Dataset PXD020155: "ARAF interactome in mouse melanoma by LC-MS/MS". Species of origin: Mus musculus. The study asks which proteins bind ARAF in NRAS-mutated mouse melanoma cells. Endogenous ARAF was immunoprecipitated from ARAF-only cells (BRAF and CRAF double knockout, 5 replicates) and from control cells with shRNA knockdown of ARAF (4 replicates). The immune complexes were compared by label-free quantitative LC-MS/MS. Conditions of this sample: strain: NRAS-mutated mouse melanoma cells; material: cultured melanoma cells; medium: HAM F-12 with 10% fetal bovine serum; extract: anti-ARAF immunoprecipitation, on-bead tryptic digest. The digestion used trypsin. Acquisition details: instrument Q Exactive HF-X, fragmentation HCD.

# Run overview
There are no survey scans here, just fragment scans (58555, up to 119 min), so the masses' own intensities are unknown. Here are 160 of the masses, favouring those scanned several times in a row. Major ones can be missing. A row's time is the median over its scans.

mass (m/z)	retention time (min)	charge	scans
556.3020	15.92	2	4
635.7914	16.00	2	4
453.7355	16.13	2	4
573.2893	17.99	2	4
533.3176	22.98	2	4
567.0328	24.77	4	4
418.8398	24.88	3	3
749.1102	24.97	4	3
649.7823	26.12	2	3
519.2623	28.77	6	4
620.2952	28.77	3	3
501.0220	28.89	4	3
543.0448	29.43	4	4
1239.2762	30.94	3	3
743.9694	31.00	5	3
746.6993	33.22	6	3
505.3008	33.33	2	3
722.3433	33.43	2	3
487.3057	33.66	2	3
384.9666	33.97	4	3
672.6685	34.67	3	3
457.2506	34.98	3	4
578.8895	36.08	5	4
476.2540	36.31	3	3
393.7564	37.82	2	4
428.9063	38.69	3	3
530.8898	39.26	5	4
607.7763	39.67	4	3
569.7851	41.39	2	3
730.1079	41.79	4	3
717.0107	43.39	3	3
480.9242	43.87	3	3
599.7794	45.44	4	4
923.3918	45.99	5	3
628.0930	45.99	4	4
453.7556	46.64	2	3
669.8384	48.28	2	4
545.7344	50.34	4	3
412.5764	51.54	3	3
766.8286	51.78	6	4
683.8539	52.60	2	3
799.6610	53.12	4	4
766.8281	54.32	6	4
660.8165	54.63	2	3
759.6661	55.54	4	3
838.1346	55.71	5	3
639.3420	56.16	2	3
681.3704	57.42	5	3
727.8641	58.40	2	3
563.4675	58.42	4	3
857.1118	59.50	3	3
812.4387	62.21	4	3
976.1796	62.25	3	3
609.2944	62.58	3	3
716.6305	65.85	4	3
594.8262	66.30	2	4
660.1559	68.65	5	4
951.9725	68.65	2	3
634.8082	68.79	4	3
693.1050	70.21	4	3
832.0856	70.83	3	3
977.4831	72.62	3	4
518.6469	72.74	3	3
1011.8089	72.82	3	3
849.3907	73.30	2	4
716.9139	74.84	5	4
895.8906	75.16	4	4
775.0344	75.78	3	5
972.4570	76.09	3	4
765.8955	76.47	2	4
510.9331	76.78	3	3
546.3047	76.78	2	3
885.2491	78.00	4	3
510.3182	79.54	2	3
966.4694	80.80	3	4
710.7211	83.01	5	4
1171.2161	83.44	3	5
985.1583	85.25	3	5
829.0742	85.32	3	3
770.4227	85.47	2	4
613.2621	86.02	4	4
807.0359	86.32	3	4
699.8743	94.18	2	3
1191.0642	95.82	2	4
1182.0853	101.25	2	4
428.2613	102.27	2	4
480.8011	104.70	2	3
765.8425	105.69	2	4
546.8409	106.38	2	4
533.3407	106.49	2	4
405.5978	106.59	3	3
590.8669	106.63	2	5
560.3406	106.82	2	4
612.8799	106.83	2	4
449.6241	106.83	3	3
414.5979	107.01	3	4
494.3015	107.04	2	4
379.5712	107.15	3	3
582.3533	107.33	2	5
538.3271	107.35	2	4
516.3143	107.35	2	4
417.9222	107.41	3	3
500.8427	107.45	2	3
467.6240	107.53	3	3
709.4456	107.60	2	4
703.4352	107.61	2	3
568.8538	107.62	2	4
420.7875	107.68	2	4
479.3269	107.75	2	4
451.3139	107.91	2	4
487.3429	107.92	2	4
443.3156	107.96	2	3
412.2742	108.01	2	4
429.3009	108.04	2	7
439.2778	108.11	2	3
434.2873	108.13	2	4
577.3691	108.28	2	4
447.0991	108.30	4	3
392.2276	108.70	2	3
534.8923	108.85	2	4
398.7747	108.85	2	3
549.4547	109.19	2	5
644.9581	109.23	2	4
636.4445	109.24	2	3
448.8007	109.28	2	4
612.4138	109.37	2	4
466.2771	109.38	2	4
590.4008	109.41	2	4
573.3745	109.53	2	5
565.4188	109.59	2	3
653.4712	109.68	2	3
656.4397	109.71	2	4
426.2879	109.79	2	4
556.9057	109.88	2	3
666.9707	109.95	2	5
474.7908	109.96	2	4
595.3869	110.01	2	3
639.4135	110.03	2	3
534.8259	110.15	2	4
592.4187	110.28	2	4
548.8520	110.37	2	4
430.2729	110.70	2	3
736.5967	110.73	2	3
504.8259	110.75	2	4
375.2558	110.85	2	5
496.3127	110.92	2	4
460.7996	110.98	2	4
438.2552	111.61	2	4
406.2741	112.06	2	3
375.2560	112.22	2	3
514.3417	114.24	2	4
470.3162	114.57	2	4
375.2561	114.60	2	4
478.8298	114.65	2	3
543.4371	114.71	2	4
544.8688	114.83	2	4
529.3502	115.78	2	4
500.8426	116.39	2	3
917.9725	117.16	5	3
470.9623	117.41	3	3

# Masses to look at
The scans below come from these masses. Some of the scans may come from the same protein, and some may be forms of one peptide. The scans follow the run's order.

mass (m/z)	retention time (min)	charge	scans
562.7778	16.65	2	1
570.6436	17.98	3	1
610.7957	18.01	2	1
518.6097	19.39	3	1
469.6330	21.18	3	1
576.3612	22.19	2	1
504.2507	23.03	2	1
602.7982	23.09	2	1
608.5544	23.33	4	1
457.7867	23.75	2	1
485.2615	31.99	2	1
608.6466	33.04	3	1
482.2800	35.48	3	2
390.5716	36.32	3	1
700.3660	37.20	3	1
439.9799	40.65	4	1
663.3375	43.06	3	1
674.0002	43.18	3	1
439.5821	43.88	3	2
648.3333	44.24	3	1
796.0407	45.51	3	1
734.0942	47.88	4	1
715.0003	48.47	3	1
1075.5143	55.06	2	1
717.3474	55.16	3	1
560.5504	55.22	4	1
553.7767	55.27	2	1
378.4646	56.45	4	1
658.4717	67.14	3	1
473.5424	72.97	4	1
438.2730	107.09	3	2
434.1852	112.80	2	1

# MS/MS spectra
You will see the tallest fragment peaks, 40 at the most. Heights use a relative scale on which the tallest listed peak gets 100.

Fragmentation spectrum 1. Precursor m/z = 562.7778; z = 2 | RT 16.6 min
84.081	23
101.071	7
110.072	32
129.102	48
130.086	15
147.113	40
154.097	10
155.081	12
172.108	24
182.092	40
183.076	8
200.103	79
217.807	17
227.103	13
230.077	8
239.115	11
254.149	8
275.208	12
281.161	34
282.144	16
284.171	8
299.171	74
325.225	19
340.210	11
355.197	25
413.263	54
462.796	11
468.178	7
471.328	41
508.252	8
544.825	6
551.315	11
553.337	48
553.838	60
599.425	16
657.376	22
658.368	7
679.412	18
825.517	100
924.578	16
Possible peptides:
  NDTHPIYHK | probable
From: Spermatogenesis-associated protein 2 (Spata2, Q8K004)
Explained peaks: y1-H2O+ = 129.102, y1+ = 147.113, immonium H = 110.072, immonium K-NH3 = 84.081, y5+ = 657.376, y1-NH3+ = 130.086, b2+ = 230.077, y2+ = 284.171
Probably co-isolated: QAVPEKPVKK/2 at m/z 562.35, with b2+ = 200.103, y2+ = 275.208, b3+ = 299.171, y4+ = 471.328, y5+ = 599.425, y7+ = 825.517

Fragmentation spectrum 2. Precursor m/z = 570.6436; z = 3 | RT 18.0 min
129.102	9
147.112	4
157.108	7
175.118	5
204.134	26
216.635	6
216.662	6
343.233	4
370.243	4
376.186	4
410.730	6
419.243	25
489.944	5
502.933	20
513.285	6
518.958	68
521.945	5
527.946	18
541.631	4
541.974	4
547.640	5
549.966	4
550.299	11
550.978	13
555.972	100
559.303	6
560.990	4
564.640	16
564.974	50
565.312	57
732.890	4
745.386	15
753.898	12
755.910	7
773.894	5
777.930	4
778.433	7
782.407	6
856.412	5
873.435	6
Possible peptides:
  RVGRRPDQQLQGDGK | probable
From: SERPINE1 mRNA-binding protein 1 (Serbp1, Q9CY58)
Explained peaks: precursor-NH3+++ isotope = 565.312, precursor-NH3+++ = 564.974, y2+ = 204.134, b7++ = 419.243, precursor-H2O+++ = 564.640, y7+ = 745.386, b13++ = 753.898, y1-H2O+ = 129.102, y8+ = 873.435, b7-NH3++ = 410.730, b14++ = 782.407, b14-NH3++ = 773.894, y8-NH3+ = 856.412, y1+ = 147.112, y4+ = 376.186

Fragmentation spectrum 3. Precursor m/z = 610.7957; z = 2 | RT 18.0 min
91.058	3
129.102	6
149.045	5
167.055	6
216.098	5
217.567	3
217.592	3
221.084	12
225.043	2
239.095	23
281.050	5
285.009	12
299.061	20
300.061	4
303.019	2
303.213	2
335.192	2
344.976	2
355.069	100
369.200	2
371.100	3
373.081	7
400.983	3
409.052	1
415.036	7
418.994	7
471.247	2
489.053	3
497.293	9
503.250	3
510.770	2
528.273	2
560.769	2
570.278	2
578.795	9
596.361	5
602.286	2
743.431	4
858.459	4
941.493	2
Possible peptides:
  TNM(+15.99)DFVGHRK | probable
From: Protein HIRA (Hira, Q61666)
Explained peaks: y4+ = 497.293, precursor-CH4SO++ = 578.795, y1-H2O+ = 129.102, b2+ = 216.098, y5+ = 596.361, y6+ = 743.431, y7+ = 858.459, y8++ = 503.250, y2+ = 303.213, y8-CH4SO+ = 941.493, precursor-NH3++ = 602.286, y8-CH4SO++ = 471.247

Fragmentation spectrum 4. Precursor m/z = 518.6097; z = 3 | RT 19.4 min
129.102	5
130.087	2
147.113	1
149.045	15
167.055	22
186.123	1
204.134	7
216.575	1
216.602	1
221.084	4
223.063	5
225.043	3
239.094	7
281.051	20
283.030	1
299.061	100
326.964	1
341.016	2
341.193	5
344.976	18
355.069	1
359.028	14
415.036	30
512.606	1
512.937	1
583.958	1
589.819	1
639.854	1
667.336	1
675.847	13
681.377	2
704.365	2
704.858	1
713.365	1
Against scan 2, this peptide measures about 156.10 Da lighter. Recurring here: that scan's y1+ and y2+. Shifted by that mass, divided by the ion's charge: that scan's b7++ to 341.193 (b6++ here), b13++ to 675.847 (b12++ here), b14++ to 704.365 (b13++ here).
Possible peptides:
  VGRRPDQQLQGDGK | probable
From: SERPINE1 mRNA-binding protein 1 (Serbp1, Q9CY58)
Explained peaks: b12++ = 675.847, y2+ = 204.134, a2+ = 129.102, b6++ = 341.193, b13++ = 704.365, y1-NH3+ = 130.087, b6+ = 681.377, precursor-NH3+++ = 512.937, y1+ = 147.113, y2-H2O+ = 186.123, b10++ = 589.819, b12-NH3++ = 667.336, precursor-H2O+++ = 512.606

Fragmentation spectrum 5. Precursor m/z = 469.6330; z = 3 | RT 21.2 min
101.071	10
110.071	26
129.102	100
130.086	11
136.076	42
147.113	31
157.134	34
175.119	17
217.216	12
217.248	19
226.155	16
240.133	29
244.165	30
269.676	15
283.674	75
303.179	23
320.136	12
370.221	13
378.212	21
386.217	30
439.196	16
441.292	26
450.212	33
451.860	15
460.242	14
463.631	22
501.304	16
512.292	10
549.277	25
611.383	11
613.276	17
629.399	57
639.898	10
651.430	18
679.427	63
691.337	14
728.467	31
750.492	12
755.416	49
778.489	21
Possible peptides:
  VRGGVPLVKEKPK | confident
From: Eukaryotic translation initiation factor 3 subunit C (Eif3c, Q8R1B4)
Explained peaks: y1-H2O+ = 129.102, b6++ = 283.674, b7+ = 679.427, y5+ = 629.399, y6+ = 728.467, y1+ = 147.113, y2+ = 244.165, precursor-H2O+++ = 463.631, b8+ = 778.489, a7+ = 651.430, y2-H2O+ = 226.155, y4+ = 501.304, b4+ = 370.221, y5-H2O+ = 611.383, y1-NH3+ = 130.086

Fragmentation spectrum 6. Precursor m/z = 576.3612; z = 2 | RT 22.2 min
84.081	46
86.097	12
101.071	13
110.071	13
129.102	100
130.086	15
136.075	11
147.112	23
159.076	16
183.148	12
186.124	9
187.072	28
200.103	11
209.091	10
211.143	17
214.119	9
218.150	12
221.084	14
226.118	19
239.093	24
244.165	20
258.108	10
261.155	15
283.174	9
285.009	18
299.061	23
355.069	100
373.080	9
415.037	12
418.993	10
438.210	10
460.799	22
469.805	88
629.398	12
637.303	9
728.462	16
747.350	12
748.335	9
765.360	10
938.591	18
Compared with scan 5, this peptide measures about 255.17 Da lighter. Recurring here: scan 5's y1+, y2+, y5+ and y6+.
Possible peptides:
  GGVPLVKEKPK | confident
From: Eukaryotic translation initiation factor 3 subunit C (Eif3c, Q8R1B4)
Explained peaks: y1-H2O+ = 129.102, y8++ = 469.805, immonium K-NH3 = 84.081, y1+ = 147.112, y8-H2O++ = 460.799, y2+ = 244.165, y8+ = 938.591, y6+ = 728.462, y1-NH3+ = 130.086, immonium L/I = 86.097, y5+ = 629.398, b3+ = 214.119, a3+ = 186.124

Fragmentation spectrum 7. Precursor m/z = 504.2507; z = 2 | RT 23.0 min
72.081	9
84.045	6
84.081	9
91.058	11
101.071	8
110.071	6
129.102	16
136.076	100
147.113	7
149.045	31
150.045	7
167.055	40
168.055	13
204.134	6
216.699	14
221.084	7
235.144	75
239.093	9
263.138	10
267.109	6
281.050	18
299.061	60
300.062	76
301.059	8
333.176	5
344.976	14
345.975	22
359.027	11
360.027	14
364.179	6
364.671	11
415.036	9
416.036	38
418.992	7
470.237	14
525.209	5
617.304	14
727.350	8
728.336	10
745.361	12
Possible peptides:
  YVQFHEGK | confident
From: Spermatogenesis-associated protein 2 (Spata2, Q8K004)
Explained peaks: immonium Y = 136.076, a2+ = 235.144, y1-H2O+ = 129.102, y4+ = 470.237, y5+ = 617.304, y6+ = 745.361, y6-NH3++ = 364.671, b2+ = 263.138, y6-NH3+ = 728.336, immonium K-NH3 = 84.081, immonium V = 72.081, immonium Q = 101.071, y6-H2O+ = 727.350, y1+ = 147.113, immonium H = 110.071, y2+ = 204.134, immonium E-H2O = 84.045, y6-H2O++ = 364.179, y3+ = 333.176

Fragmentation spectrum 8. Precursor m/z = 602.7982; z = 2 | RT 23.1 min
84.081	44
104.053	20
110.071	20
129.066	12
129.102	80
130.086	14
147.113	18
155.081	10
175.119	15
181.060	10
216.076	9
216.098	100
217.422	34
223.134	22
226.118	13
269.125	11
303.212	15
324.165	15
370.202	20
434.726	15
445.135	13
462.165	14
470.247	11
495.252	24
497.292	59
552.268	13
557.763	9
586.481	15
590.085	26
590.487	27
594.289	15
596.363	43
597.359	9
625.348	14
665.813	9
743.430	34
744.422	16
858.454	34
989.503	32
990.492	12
Compared with scan 3, the neutral mass is about 16.00 Da lighter. Recurring here: scan 3's b2+, y2+, y4+, y5+, y6+ and y7+. Shifted by that mass, divided by the ion's charge: scan 3's y8++ to 495.252.
Possible peptides:
  TNMDFVGHRK | confident
From: Protein HIRA (Hira, Q61666)
Explained peaks: b2+ = 216.098, y1-H2O+ = 129.102, y4+ = 497.292, immonium K-NH3 = 84.081, y5+ = 596.363, y7+ = 858.454, y6+ = 743.430, y8+ = 989.503, y8++ = 495.252, immonium H = 110.071, immonium M = 104.053, y1+ = 147.113, precursor-NH3++ = 594.289, y2+ = 303.212, y1-NH3+ = 130.086, b4+ = 462.165, b4-NH3+ = 445.135, y9++ = 552.268

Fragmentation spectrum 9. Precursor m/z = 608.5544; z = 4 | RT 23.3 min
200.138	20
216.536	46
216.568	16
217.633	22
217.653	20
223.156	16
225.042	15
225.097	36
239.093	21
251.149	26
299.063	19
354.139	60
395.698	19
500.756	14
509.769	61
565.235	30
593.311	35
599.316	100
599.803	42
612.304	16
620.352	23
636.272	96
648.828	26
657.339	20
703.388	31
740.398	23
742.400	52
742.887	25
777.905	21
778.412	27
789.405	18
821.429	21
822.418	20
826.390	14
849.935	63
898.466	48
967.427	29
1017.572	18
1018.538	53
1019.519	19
Possible peptides:
  SHEPNAPGSAGIQTSEKPREGPGK | probable
From: Mitotic deacetylase associated SANT domain protein (Mideas, E9Q2I4)
Explained peaks: y18+++ = 599.316, b6+ = 636.272, y17++ = 849.935, b3+ = 354.139, y14++ = 742.400, y18++ = 898.466, b2+ = 225.097, y11++ = 593.311, b5+ = 565.235, y15++ isotope = 778.412, y12-NH3++ = 648.828, y7+ = 740.398, y16++ = 821.429, y15++ = 777.905, y12++ = 657.339

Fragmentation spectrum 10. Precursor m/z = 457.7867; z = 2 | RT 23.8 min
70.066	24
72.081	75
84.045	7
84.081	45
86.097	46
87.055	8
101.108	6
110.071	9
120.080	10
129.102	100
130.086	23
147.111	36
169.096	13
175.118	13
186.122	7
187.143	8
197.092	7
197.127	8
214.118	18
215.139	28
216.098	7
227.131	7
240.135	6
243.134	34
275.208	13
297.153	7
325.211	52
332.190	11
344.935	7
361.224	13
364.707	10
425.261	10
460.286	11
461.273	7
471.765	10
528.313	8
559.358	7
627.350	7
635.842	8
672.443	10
Possible peptides:
  LELVKGQK | confident
From: Cyclin-dependent kinase 9 (Cdk9, Q99J95)
Explained peaks: y1-H2O+ = 129.102, immonium V = 72.081, immonium L/I = 86.097, immonium K-NH3 = 84.081, y1+ = 147.111, b2+ = 243.134, a2+ = 215.139, y1-NH3+ = 130.086, y3+ = 332.190, y4+ = 460.286, y6+ = 672.443, immonium E-H2O = 84.045, y5+ = 559.358, immonium K = 101.108

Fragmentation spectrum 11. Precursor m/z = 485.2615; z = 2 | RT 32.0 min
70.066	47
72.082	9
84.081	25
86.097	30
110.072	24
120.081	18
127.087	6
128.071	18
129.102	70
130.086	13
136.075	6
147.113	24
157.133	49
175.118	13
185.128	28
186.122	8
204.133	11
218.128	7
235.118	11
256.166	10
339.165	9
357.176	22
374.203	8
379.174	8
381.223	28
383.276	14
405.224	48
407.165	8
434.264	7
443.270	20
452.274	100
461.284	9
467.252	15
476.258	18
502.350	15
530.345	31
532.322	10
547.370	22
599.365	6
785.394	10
Possible peptides:
  ALAAFDPHK | probable
From: Mitotic deacetylase associated SANT domain protein (Mideas, E9Q2I4)
Explained peaks: y1-H2O+ = 129.102, a2+ = 157.133, immonium P = 70.066, immonium L/I = 86.097, y3+ = 381.223, b2+ = 185.128, immonium K-NH3 = 84.081, immonium H = 110.072, y1+ = 147.113, precursor-H2O++ = 476.258, immonium F = 120.081, y1-NH3+ = 130.086, b3+ = 256.166, y7+ = 785.394

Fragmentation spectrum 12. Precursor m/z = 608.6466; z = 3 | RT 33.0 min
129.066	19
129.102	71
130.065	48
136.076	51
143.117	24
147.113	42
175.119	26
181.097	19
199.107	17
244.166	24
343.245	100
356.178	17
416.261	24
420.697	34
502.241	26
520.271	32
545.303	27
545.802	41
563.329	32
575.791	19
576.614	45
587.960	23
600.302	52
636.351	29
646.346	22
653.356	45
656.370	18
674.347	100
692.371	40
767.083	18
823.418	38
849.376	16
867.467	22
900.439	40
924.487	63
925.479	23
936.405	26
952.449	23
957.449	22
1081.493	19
Possible peptides:
  RSSITEPEGPNGPNIQK | probable
From: Apoptosis-stimulating of p53 protein 2 (Tp53bp2, Q8CG79)
Explained peaks: b6+ = 674.347, y1-H2O+ = 129.102, y9+ = 924.487, y1+ = 147.113, b8+ = 900.439, b5+ = 545.303, a6+ = 646.346, y8+ = 867.467, y11++ = 575.791, y6+ = 656.370
Probably co-isolated: RKPM(+15.99)SQEEMEFIQR/3 at m/z 608.96, with y1+ = 175.119, y3+ = 416.261, y4+ = 563.329, y5+ = 692.371, y7+ = 952.449, y8+ = 1081.493

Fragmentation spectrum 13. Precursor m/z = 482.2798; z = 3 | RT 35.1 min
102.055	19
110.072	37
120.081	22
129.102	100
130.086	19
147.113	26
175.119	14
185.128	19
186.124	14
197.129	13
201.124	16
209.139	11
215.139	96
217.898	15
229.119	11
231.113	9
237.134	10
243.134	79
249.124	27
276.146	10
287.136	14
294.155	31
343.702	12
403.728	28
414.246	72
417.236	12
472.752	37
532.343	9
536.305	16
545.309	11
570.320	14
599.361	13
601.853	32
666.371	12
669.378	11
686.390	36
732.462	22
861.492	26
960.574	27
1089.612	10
Possible peptides:
  LELEVETVEKKK | confident
From: Protein HIRA (Hira, Q61666)
Explained peaks: y1-H2O+ = 129.102, a2+ = 215.139, b2+ = 243.134, y10++ = 601.853, y8+ = 960.574, y7+ = 861.492, y1+ = 147.113, y6+ = 732.462, y1-NH3+ = 130.086, immonium E = 102.055, y9-H2O++ = 536.305, y11++ = 666.371, y9++ = 545.309, y9+ = 1089.612, y4+ = 532.343

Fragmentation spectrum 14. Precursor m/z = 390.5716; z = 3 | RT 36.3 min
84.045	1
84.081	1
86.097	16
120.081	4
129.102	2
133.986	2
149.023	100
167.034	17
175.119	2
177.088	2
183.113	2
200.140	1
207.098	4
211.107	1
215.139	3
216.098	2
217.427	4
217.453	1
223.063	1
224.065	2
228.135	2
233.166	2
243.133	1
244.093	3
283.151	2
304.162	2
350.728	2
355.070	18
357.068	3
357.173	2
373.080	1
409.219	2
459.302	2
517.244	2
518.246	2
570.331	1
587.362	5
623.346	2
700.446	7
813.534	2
Possible peptides:
  LNEILQVRGK | confident
From: Eukaryotic translation initiation factor 3 subunit C (Eif3c, Q8R1B4)
Explained peaks: immonium L/I = 86.097, y6+ = 700.446, y5+ = 587.362, y4+ = 459.302, y1-H2O+ = 129.102, y6++ = 350.728, y7+ = 813.534, b3+ = 357.173, b2+ = 228.135, a2+ = 200.140, immonium E-H2O = 84.045, b2-NH3+ = 211.107, immonium K-NH3 = 84.081, y5-NH3+ = 570.331

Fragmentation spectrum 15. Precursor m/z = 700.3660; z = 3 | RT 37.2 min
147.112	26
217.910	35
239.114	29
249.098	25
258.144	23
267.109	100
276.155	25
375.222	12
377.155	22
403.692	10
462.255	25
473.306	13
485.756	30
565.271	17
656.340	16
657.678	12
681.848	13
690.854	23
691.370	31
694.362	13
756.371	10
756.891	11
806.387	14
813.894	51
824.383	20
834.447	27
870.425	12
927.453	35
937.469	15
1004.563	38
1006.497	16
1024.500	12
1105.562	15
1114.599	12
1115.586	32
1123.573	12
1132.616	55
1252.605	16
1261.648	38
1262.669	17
Possible peptides:
  RSTRVPGTDAAAQAEDLNVK | probable
From: Mitotic deacetylase associated SANT domain protein (Mideas, E9Q2I4)
Explained peaks: b16++ = 813.894, b18++ = 927.453, b9++ = 485.756, y1+ = 147.112, b13++ = 656.340, y4+ = 473.306, precursor-H2O+++ = 694.362, b17++ = 870.425, b10-NH3+ = 1024.500, b15++ = 756.371
Probably co-isolated: HEQGLSTALSVEK/2 at m/z 699.86, with b2+ = 267.109, y2+ = 276.155, y3+ = 375.222, y4+ = 462.255, b5+ = 565.271, b8+ = 824.383, b9+ = 937.469, y10+ = 1004.563, b11+ = 1123.573, y11+ = 1132.616, b12+ = 1252.605

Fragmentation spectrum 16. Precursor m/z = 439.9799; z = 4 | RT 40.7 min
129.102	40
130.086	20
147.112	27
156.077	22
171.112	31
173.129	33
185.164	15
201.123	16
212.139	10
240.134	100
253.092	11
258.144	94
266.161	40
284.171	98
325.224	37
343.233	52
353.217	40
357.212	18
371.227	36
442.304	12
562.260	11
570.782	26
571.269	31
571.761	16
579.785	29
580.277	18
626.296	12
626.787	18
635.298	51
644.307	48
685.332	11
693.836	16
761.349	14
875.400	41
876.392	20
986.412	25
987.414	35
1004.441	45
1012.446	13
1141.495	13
Possible peptides:
  LGSLVENNERVFDHK | confident
From: Eukaryotic translation initiation factor 3 subunit C (Eif3c, Q8R1B4)
Explained peaks: b3-H2O+ = 240.134, y2+ = 284.171, b3+ = 258.144, a4+ = 343.233, y10-H2O++ = 635.298, y10++ = 644.307, b4-H2O+ = 353.217, y1-H2O+ = 129.102, y2-H2O+ = 266.161, b4+ = 371.227, int SL-CO = 173.129, b2+ = 171.112, y9-NH3++ = 571.269, y9++ = 579.785, y1+ = 147.112, y9-H2O++ = 570.782, y1-NH3+ = 130.086, int GSLV = 357.212, y11++ = 693.836, int SL = 201.123, y11-NH3++ = 685.332, int DH = 253.092

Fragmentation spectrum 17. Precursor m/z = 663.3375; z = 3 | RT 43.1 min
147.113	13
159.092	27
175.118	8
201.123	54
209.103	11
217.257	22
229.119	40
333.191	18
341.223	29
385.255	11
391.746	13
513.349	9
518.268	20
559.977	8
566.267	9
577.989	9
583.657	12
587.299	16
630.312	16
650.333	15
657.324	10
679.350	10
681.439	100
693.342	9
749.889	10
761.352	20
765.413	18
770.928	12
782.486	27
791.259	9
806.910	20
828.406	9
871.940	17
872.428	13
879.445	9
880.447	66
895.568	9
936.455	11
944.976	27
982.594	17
Possible peptides:
  VEFNIRKPNEGADGQWK | confident
From: SERPINE1 mRNA-binding protein 1 (Serbp1, Q9CY58)
Explained peaks: y15++ = 880.447, a2+ = 201.123, b2+ = 229.119, immonium W = 159.092, y16++ = 944.976, y14++ = 806.910, y4+ = 518.268, y7+ = 761.352, y2+ = 333.191, y15-NH3++ = 871.940, y16+++ = 630.312, y15+++ = 587.299, y1+ = 147.113, y16-NH3++ = 936.455, y13++ = 749.889, precursor-H2O+++ = 657.324, y12++ = 693.342, b15++ = 828.406

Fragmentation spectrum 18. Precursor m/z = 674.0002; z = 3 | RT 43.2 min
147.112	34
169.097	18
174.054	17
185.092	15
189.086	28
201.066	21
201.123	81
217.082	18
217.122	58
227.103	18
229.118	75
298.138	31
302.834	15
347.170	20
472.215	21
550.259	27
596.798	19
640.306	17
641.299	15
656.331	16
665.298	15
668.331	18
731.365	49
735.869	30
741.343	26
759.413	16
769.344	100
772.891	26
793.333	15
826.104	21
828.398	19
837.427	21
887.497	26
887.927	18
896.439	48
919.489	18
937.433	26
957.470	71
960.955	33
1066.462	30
Relative to scan 17, this peptide measures about 31.99 Da heavier. Shared peaks include that scan's b2+, b15++ and y1+. Moved by the same mass, divided by the ion's charge: that scan's y4+ to 550.259, y7+ to 793.333, y15++ to 896.439, y16++ to 960.955.
Possible peptides:
  VEFNIRKPNEGADGQW(+31.99)K | probable
From: SERPINE1 mRNA-binding protein 1 (Serbp1, Q9CY58)
Explained peaks: a2+ = 201.123, b2+ = 229.118, y15++ = 896.439, y1+ = 147.112, y16++ = 960.955, b13++ = 735.869, y4+ = 550.259, b7+ = 887.497, b16++ = 937.433, b4-H2O+ = 472.215, y2-H2O+ = 347.170, b15++ = 828.398, precursor-NH3+++ = 668.331, y15-NH3++ = 887.927, b6+ = 759.413, y5+ = 665.298, y7+ = 793.333

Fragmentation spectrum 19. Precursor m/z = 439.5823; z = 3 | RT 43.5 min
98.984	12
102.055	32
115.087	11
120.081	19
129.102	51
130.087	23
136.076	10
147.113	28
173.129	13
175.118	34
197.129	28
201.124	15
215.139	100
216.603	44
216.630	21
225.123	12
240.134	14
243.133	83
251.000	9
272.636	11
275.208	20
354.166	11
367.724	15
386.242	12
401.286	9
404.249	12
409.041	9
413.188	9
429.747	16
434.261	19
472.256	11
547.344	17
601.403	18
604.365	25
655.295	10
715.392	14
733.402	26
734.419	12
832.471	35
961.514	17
Relative to scan 13, this peptide measures about 128.09 Da lighter. Shared peaks include that scan's b2+ and y1+. Moved by the same mass: scan 13's y4+ to 404.249 (y3+ here), y6+ to 604.365 (y5+ here), y7+ to 733.402 (y6+ here), y8+ to 832.471 (y7+ here), y9+ to 961.514 (y8+ here).
Possible peptides:
  LELEVETVEKK | confident
From: Protein HIRA (Hira, Q61666)
Explained peaks: a2+ = 215.139, b2+ = 243.133, y1-H2O+ = 129.102, y7+ = 832.471, immonium E = 102.055, y1+ = 147.113, y6+ = 733.402, y5+ = 604.365, y1-NH3+ = 130.087, y2+ = 275.208, y8+ = 961.514, int TV = 201.124, y6-H2O+ = 715.392, int TV-CO = 173.129, b2-H2O+ = 225.123, y3+ = 404.249, y3-H2O+ = 386.242, y8-H2O++ = 472.256

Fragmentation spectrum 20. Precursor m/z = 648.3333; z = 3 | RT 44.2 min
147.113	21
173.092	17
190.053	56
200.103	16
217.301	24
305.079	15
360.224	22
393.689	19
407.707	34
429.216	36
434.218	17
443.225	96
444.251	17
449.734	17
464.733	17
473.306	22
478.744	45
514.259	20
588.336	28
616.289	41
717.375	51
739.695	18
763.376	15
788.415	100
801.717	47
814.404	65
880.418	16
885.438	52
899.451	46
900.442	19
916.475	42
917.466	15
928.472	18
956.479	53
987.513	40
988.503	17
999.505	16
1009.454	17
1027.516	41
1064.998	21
Against scan 15, this peptide measures about 156.10 Da lighter. The peaks in common include that scan's y1+ and y4+. Moved by the same mass, divided by the ion's charge: scan 15's b9++ to 407.707 (b8++ here).
Possible peptides:
  STRVPGTDAAAQAEDLNVK | confident
From: Mitotic deacetylase associated SANT domain protein (Mideas, E9Q2I4)
Explained peaks: y7+ = 788.415, b9++ = 443.225, b8+ = 814.404, b10+ = 956.479, b9+ = 885.438, y6+ = 717.375, y8-NH3+ = 899.451, b10++ = 478.744, y8+ = 916.475, b11+ = 1027.516, y9+ = 987.513, b8++ = 407.707, y5+ = 588.336, y3+ = 360.224, y4+ = 473.306, y1+ = 147.113, b11++ = 514.259, y18++ = 928.472, b4+ = 444.251, b9-H2O++ = 434.218, y8-H2O++ = 449.734, int AQ = 200.103

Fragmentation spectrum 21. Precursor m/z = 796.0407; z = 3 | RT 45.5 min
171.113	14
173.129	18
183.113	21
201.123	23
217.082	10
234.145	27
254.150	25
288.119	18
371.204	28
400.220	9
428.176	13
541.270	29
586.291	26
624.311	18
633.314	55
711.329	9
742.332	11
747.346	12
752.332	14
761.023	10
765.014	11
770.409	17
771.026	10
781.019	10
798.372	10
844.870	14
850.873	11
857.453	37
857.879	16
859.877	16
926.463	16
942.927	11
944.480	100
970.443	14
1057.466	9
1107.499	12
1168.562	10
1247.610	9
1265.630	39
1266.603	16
Possible peptides: unassigned

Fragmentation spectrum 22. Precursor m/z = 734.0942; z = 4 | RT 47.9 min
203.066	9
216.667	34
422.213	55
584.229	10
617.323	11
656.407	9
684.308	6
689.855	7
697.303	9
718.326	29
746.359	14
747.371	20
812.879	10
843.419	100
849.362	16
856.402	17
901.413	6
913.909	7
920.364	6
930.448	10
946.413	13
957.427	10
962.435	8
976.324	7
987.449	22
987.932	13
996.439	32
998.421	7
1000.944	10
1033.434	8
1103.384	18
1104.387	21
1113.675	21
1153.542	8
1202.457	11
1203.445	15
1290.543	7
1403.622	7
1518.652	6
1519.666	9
Possible peptides:
  GSSNTSDRDLAGELDKDETVPENDQIK | probable
From: A-kinase anchor protein 1, mitochondrial (Akap1, O08715)
Explained peaks: y7+ = 843.419, y7++ = 422.213, b19++ = 996.439, b19-H2O++ = 987.449, b24+++ = 849.362, y6+ = 746.359, b19-NH3++ = 987.932, y5+ = 617.323, int PENDQ = 584.229, y25+++ = 930.448, b15+ isotope = 1519.666, int SD = 203.066, b10+ = 1033.434, b14+ = 1403.622, b13+ = 1290.543, b15+ = 1518.652, y24+++ = 901.413, b9+ = 920.364

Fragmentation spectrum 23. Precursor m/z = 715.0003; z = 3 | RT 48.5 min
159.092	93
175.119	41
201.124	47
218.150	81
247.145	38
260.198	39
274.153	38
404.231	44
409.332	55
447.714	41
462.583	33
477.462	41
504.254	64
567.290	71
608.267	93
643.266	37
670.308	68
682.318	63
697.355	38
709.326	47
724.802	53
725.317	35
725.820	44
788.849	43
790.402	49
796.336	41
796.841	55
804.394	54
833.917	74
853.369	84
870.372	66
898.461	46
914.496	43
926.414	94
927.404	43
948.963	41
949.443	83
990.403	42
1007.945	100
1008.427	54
Possible peptides:
  KYFLHDDRDDGVDYWAK | confident
From: Bcl-2-associated transcription factor 1 (Bclaf1, Q8K019)
Explained peaks: y16++ = 1007.945, y15++ = 926.414, immonium W = 159.092, y2+ = 218.150, y4+ = 567.290, y11++ = 670.308, b14++ = 870.372, y5+ = 682.318, y13++ isotope = 796.841, b6+ = 804.394, y2-NH3+ = 201.124, precursor-NH3+++ = 709.326, y3+ = 404.231, b13++ = 788.849, y13++ = 796.336, b2-H2O+ = 274.153

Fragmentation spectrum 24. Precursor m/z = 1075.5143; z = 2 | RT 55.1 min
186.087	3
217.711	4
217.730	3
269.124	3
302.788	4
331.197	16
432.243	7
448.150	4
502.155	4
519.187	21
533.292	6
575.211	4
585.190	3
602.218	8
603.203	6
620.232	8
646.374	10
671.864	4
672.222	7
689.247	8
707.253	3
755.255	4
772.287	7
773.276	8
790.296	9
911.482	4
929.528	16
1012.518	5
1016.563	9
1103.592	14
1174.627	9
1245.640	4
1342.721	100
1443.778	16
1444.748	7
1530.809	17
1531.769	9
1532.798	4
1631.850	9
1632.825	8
Possible peptides:
  DSMNATSTPAASSPSVLTTPSK | confident
From: Protein HIRA (Hira, Q61666)
Explained peaks: y14+ = 1342.721, b5+ = 519.187, y16+ = 1530.809, y15+ = 1443.778, y3+ = 331.197, y9+ = 929.528, y11+ = 1103.592, y6+ = 646.374, y10+ = 1016.563, b8-H2O+ = 790.296, y12+ = 1174.627, y17+ = 1631.850, b6+ = 620.232, b6-H2O+ = 602.218, b7-H2O+ = 689.247, y4+ = 432.243, b6-NH3+ = 603.203, y5+ = 533.292, b4+ = 448.150, b5-NH3+ = 502.155, y14++ = 671.864, int NA = 186.087

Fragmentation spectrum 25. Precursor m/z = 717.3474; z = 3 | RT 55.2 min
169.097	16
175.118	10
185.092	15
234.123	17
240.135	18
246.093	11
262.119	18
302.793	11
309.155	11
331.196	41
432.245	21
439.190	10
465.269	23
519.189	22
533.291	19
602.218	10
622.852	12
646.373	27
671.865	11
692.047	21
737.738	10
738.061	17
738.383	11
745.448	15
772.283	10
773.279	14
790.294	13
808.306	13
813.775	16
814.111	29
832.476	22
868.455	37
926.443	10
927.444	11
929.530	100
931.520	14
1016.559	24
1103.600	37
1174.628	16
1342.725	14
The same neutral mass as scan 24, in a different charge state and at about the same time. Shared peaks include scan 24's y5+, y6+, y9+, y10+, y11+, y12+, y14+ and y14++.
Possible peptides:
  DSMNATSTPAASSPSVLTTPSK | confident
From: Protein HIRA (Hira, Q61666)
Explained peaks: y9+ = 929.530, y3+ = 331.196, y11+ = 1103.600, y6+ = 646.373, y10+ = 1016.559, y9++ = 465.269, b5+ = 519.189, y8+ = 832.476, y4+ = 432.245, y5+ = 533.291, int PAA = 240.135, int PA = 169.097, y12+ = 1174.628, int SP = 185.092, y7+ = 745.448, y14+ = 1342.725, b8+ = 808.306, b8-H2O+ = 790.294, y14++ = 671.865, int MN = 246.093, b6-H2O+ = 602.218

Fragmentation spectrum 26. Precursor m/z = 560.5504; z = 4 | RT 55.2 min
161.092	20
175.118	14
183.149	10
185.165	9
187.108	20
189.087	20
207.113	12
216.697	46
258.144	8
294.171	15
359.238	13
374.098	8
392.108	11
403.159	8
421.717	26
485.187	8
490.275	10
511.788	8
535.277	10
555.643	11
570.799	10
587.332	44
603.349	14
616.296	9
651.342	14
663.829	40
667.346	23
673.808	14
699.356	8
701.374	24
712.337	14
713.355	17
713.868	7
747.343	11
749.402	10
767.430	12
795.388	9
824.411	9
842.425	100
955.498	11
Possible peptides:
  KEAGTKEEPVAADVINPMALR | confident
From: U4/U6.U5 tri-snRNP-associated protein 1 (Sart1, Q9Z315)
Explained peaks: y5+ = 587.332, b13++ = 663.829, y6+ = 701.374, b14++ = 713.355, y5++ = 294.171, y1+ = 175.118, y3+ = 359.238, y4+ = 490.275, b10++ = 535.277, b11++ = 570.799, b2+ = 258.144

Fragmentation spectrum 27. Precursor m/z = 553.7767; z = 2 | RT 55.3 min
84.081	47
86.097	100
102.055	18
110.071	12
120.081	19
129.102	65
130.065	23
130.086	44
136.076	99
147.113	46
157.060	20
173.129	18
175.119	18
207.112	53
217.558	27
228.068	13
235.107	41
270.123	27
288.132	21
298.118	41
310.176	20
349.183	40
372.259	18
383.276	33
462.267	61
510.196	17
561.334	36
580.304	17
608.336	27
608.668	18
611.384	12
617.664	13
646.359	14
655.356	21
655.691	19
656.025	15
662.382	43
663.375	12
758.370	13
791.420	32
Possible peptides:
  EWETVLSSR | confident
From: Protein HIRA (Hira, Q61666)
Explained peaks: immonium L/I = 86.097, y4+ = 462.267, y6+ = 662.382, b2-H2O+ = 298.118, y3+ = 349.183, y5+ = 561.334, y7+ = 791.420, a2+ = 288.132, a1+ = 102.055, y1+ = 175.119, b6+ = 758.370

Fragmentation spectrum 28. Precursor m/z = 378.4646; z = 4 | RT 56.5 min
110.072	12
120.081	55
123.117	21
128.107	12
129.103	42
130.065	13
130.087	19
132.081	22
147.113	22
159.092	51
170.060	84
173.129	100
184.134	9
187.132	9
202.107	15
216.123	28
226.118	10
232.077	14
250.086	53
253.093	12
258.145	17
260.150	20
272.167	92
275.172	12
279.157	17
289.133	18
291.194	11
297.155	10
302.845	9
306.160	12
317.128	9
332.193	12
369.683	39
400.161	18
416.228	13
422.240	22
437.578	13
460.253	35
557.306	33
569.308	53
Possible peptides:
  SIFDHIKLPQANK | probable
From: Bcl-2-associated transcription factor 1 (Bclaf1, Q8K019)
Explained peaks: a2+ = 173.129, immonium F = 120.081, y1-H2O+ = 129.103, y4+ = 460.253, y5+ = 557.306, y1+ = 147.113, y1-NH3+ = 130.087, int FDH = 400.161, y5++ = 279.157, y11+++ = 437.578, y3+ = 332.193, immonium H = 110.072, int PQA = 297.155

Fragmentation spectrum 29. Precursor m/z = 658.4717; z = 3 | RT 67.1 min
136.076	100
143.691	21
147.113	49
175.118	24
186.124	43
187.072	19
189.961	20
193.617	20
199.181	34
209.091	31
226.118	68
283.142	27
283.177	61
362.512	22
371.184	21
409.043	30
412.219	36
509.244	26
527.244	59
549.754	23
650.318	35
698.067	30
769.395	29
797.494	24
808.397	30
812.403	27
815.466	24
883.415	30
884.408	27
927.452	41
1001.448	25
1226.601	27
Possible peptides: unknown

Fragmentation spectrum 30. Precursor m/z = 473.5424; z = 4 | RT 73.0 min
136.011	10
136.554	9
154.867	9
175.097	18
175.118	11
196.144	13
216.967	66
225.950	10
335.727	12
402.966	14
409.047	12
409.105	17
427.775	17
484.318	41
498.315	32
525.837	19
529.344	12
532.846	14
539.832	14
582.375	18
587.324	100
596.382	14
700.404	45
Possible peptides:
  RELLKELLPVIGQNLR | probable
From: Protein HIRA (Hira, Q61666)
Explained peaks: y5+ = 587.324, y6+ = 700.404, b8++ = 498.315, y1+ = 175.118

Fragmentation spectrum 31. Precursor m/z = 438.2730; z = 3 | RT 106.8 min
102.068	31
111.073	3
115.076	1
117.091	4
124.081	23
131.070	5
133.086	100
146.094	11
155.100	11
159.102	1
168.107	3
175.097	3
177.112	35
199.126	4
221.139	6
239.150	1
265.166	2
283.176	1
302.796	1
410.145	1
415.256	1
Possible peptides: unknown

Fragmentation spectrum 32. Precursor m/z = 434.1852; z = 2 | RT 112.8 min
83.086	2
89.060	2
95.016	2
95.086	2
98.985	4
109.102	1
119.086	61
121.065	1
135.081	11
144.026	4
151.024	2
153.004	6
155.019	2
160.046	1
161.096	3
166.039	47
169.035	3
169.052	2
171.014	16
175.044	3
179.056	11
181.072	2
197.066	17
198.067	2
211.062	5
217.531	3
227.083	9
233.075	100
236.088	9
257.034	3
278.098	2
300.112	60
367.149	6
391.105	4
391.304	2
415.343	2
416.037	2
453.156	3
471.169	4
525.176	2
Possible peptides: no peptide assigned

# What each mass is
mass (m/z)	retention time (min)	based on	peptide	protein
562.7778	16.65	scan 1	NDTHPIYHK	Spata2
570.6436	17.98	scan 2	RVGRRPDQQLQGDGK	Serbp1
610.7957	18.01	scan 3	TNM(+15.99)DFVGHRK	Hira
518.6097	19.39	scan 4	VGRRPDQQLQGDGK	Serbp1
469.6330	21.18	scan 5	VRGGVPLVKEKPK	Eif3c
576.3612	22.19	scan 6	GGVPLVKEKPK	Eif3c
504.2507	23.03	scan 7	YVQFHEGK	Spata2
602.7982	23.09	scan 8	TNMDFVGHRK	Hira
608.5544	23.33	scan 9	SHEPNAPGSAGIQTSEKPREGPGK	Mideas
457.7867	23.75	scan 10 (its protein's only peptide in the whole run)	LELVKGQK	Cdk9 (rests on one peptide)
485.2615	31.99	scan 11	ALAAFDPHK	Mideas
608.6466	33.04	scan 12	RSSITEPEGPNGPNIQK	Tp53bp2
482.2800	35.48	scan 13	LELEVETVEKKK	Hira
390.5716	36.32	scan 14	LNEILQVRGK	Eif3c
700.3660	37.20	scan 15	RSTRVPGTDAAAQAEDLNVK	Mideas
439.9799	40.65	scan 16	LGSLVENNERVFDHK	Eif3c
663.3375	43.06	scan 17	VEFNIRKPNEGADGQWK	Serbp1
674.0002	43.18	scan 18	VEFNIRKPNEGADGQW(+31.99)K	Serbp1
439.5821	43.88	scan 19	LELEVETVEKK	Hira
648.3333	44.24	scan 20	STRVPGTDAAAQAEDLNVK	Mideas
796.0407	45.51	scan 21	no label	-
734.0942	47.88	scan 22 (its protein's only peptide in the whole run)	GSSNTSDRDLAGELDKDETVPENDQIK	Akap1 (rests on one peptide)
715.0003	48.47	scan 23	KYFLHDDRDDGVDYWAK	Bclaf1
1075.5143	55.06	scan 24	DSMNATSTPAASSPSVLTTPSK	Hira
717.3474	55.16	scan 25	DSMNATSTPAASSPSVLTTPSK	Hira
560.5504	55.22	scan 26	KEAGTKEEPVAADVINPMALR	Sart1
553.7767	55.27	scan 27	EWETVLSSR	Hira
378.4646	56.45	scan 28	SIFDHIKLPQANK	Bclaf1
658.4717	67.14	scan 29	no label	-
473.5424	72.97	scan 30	RELLKELLPVIGQNLR	Hira
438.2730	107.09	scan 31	no label	-
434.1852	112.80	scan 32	no label	-

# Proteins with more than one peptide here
- Scans 1 and 7: 2 peptides of Spermatogenesis-associated protein 2 (Spata2, Q8K004). These scans cover residues 13-20 and 356-364 of its 515 residues.
- Scans 2, 4, 17 and 18: 3 peptides of SERPINE1 mRNA-binding protein 1 (Serbp1, Q9CY58). These scans cover residues 108-122 and 303-319 of its 407 residues.
- Scans 3, 8, 13, 19, 24, 25, 27 and 30: 6 peptides of Protein HIRA (Hira, Q61666). These scans cover residues 260-269, 536-557, 629-640, 727-735 and 982-997 of its 1015 residues.
- Scans 5, 6, 14 and 16: 4 peptides of Eukaryotic translation initiation factor 3 subunit C (Eif3c, Q8R1B4). These scans cover residues 302-314, 331-340 and 861-875 of its 911 residues.
- Scans 9, 11, 15 and 20: 4 peptides of Mitotic deacetylase associated SANT domain protein (Mideas, E9Q2I4). These scans cover residues 563-582, 732-740 and 980-1003 of its 1089 residues.
- Scans 23 and 28: 2 peptides of Bcl-2-associated transcription factor 1 (Bclaf1, Q8K019). These scans cover residues 585-597 and 844-860 of its 919 residues.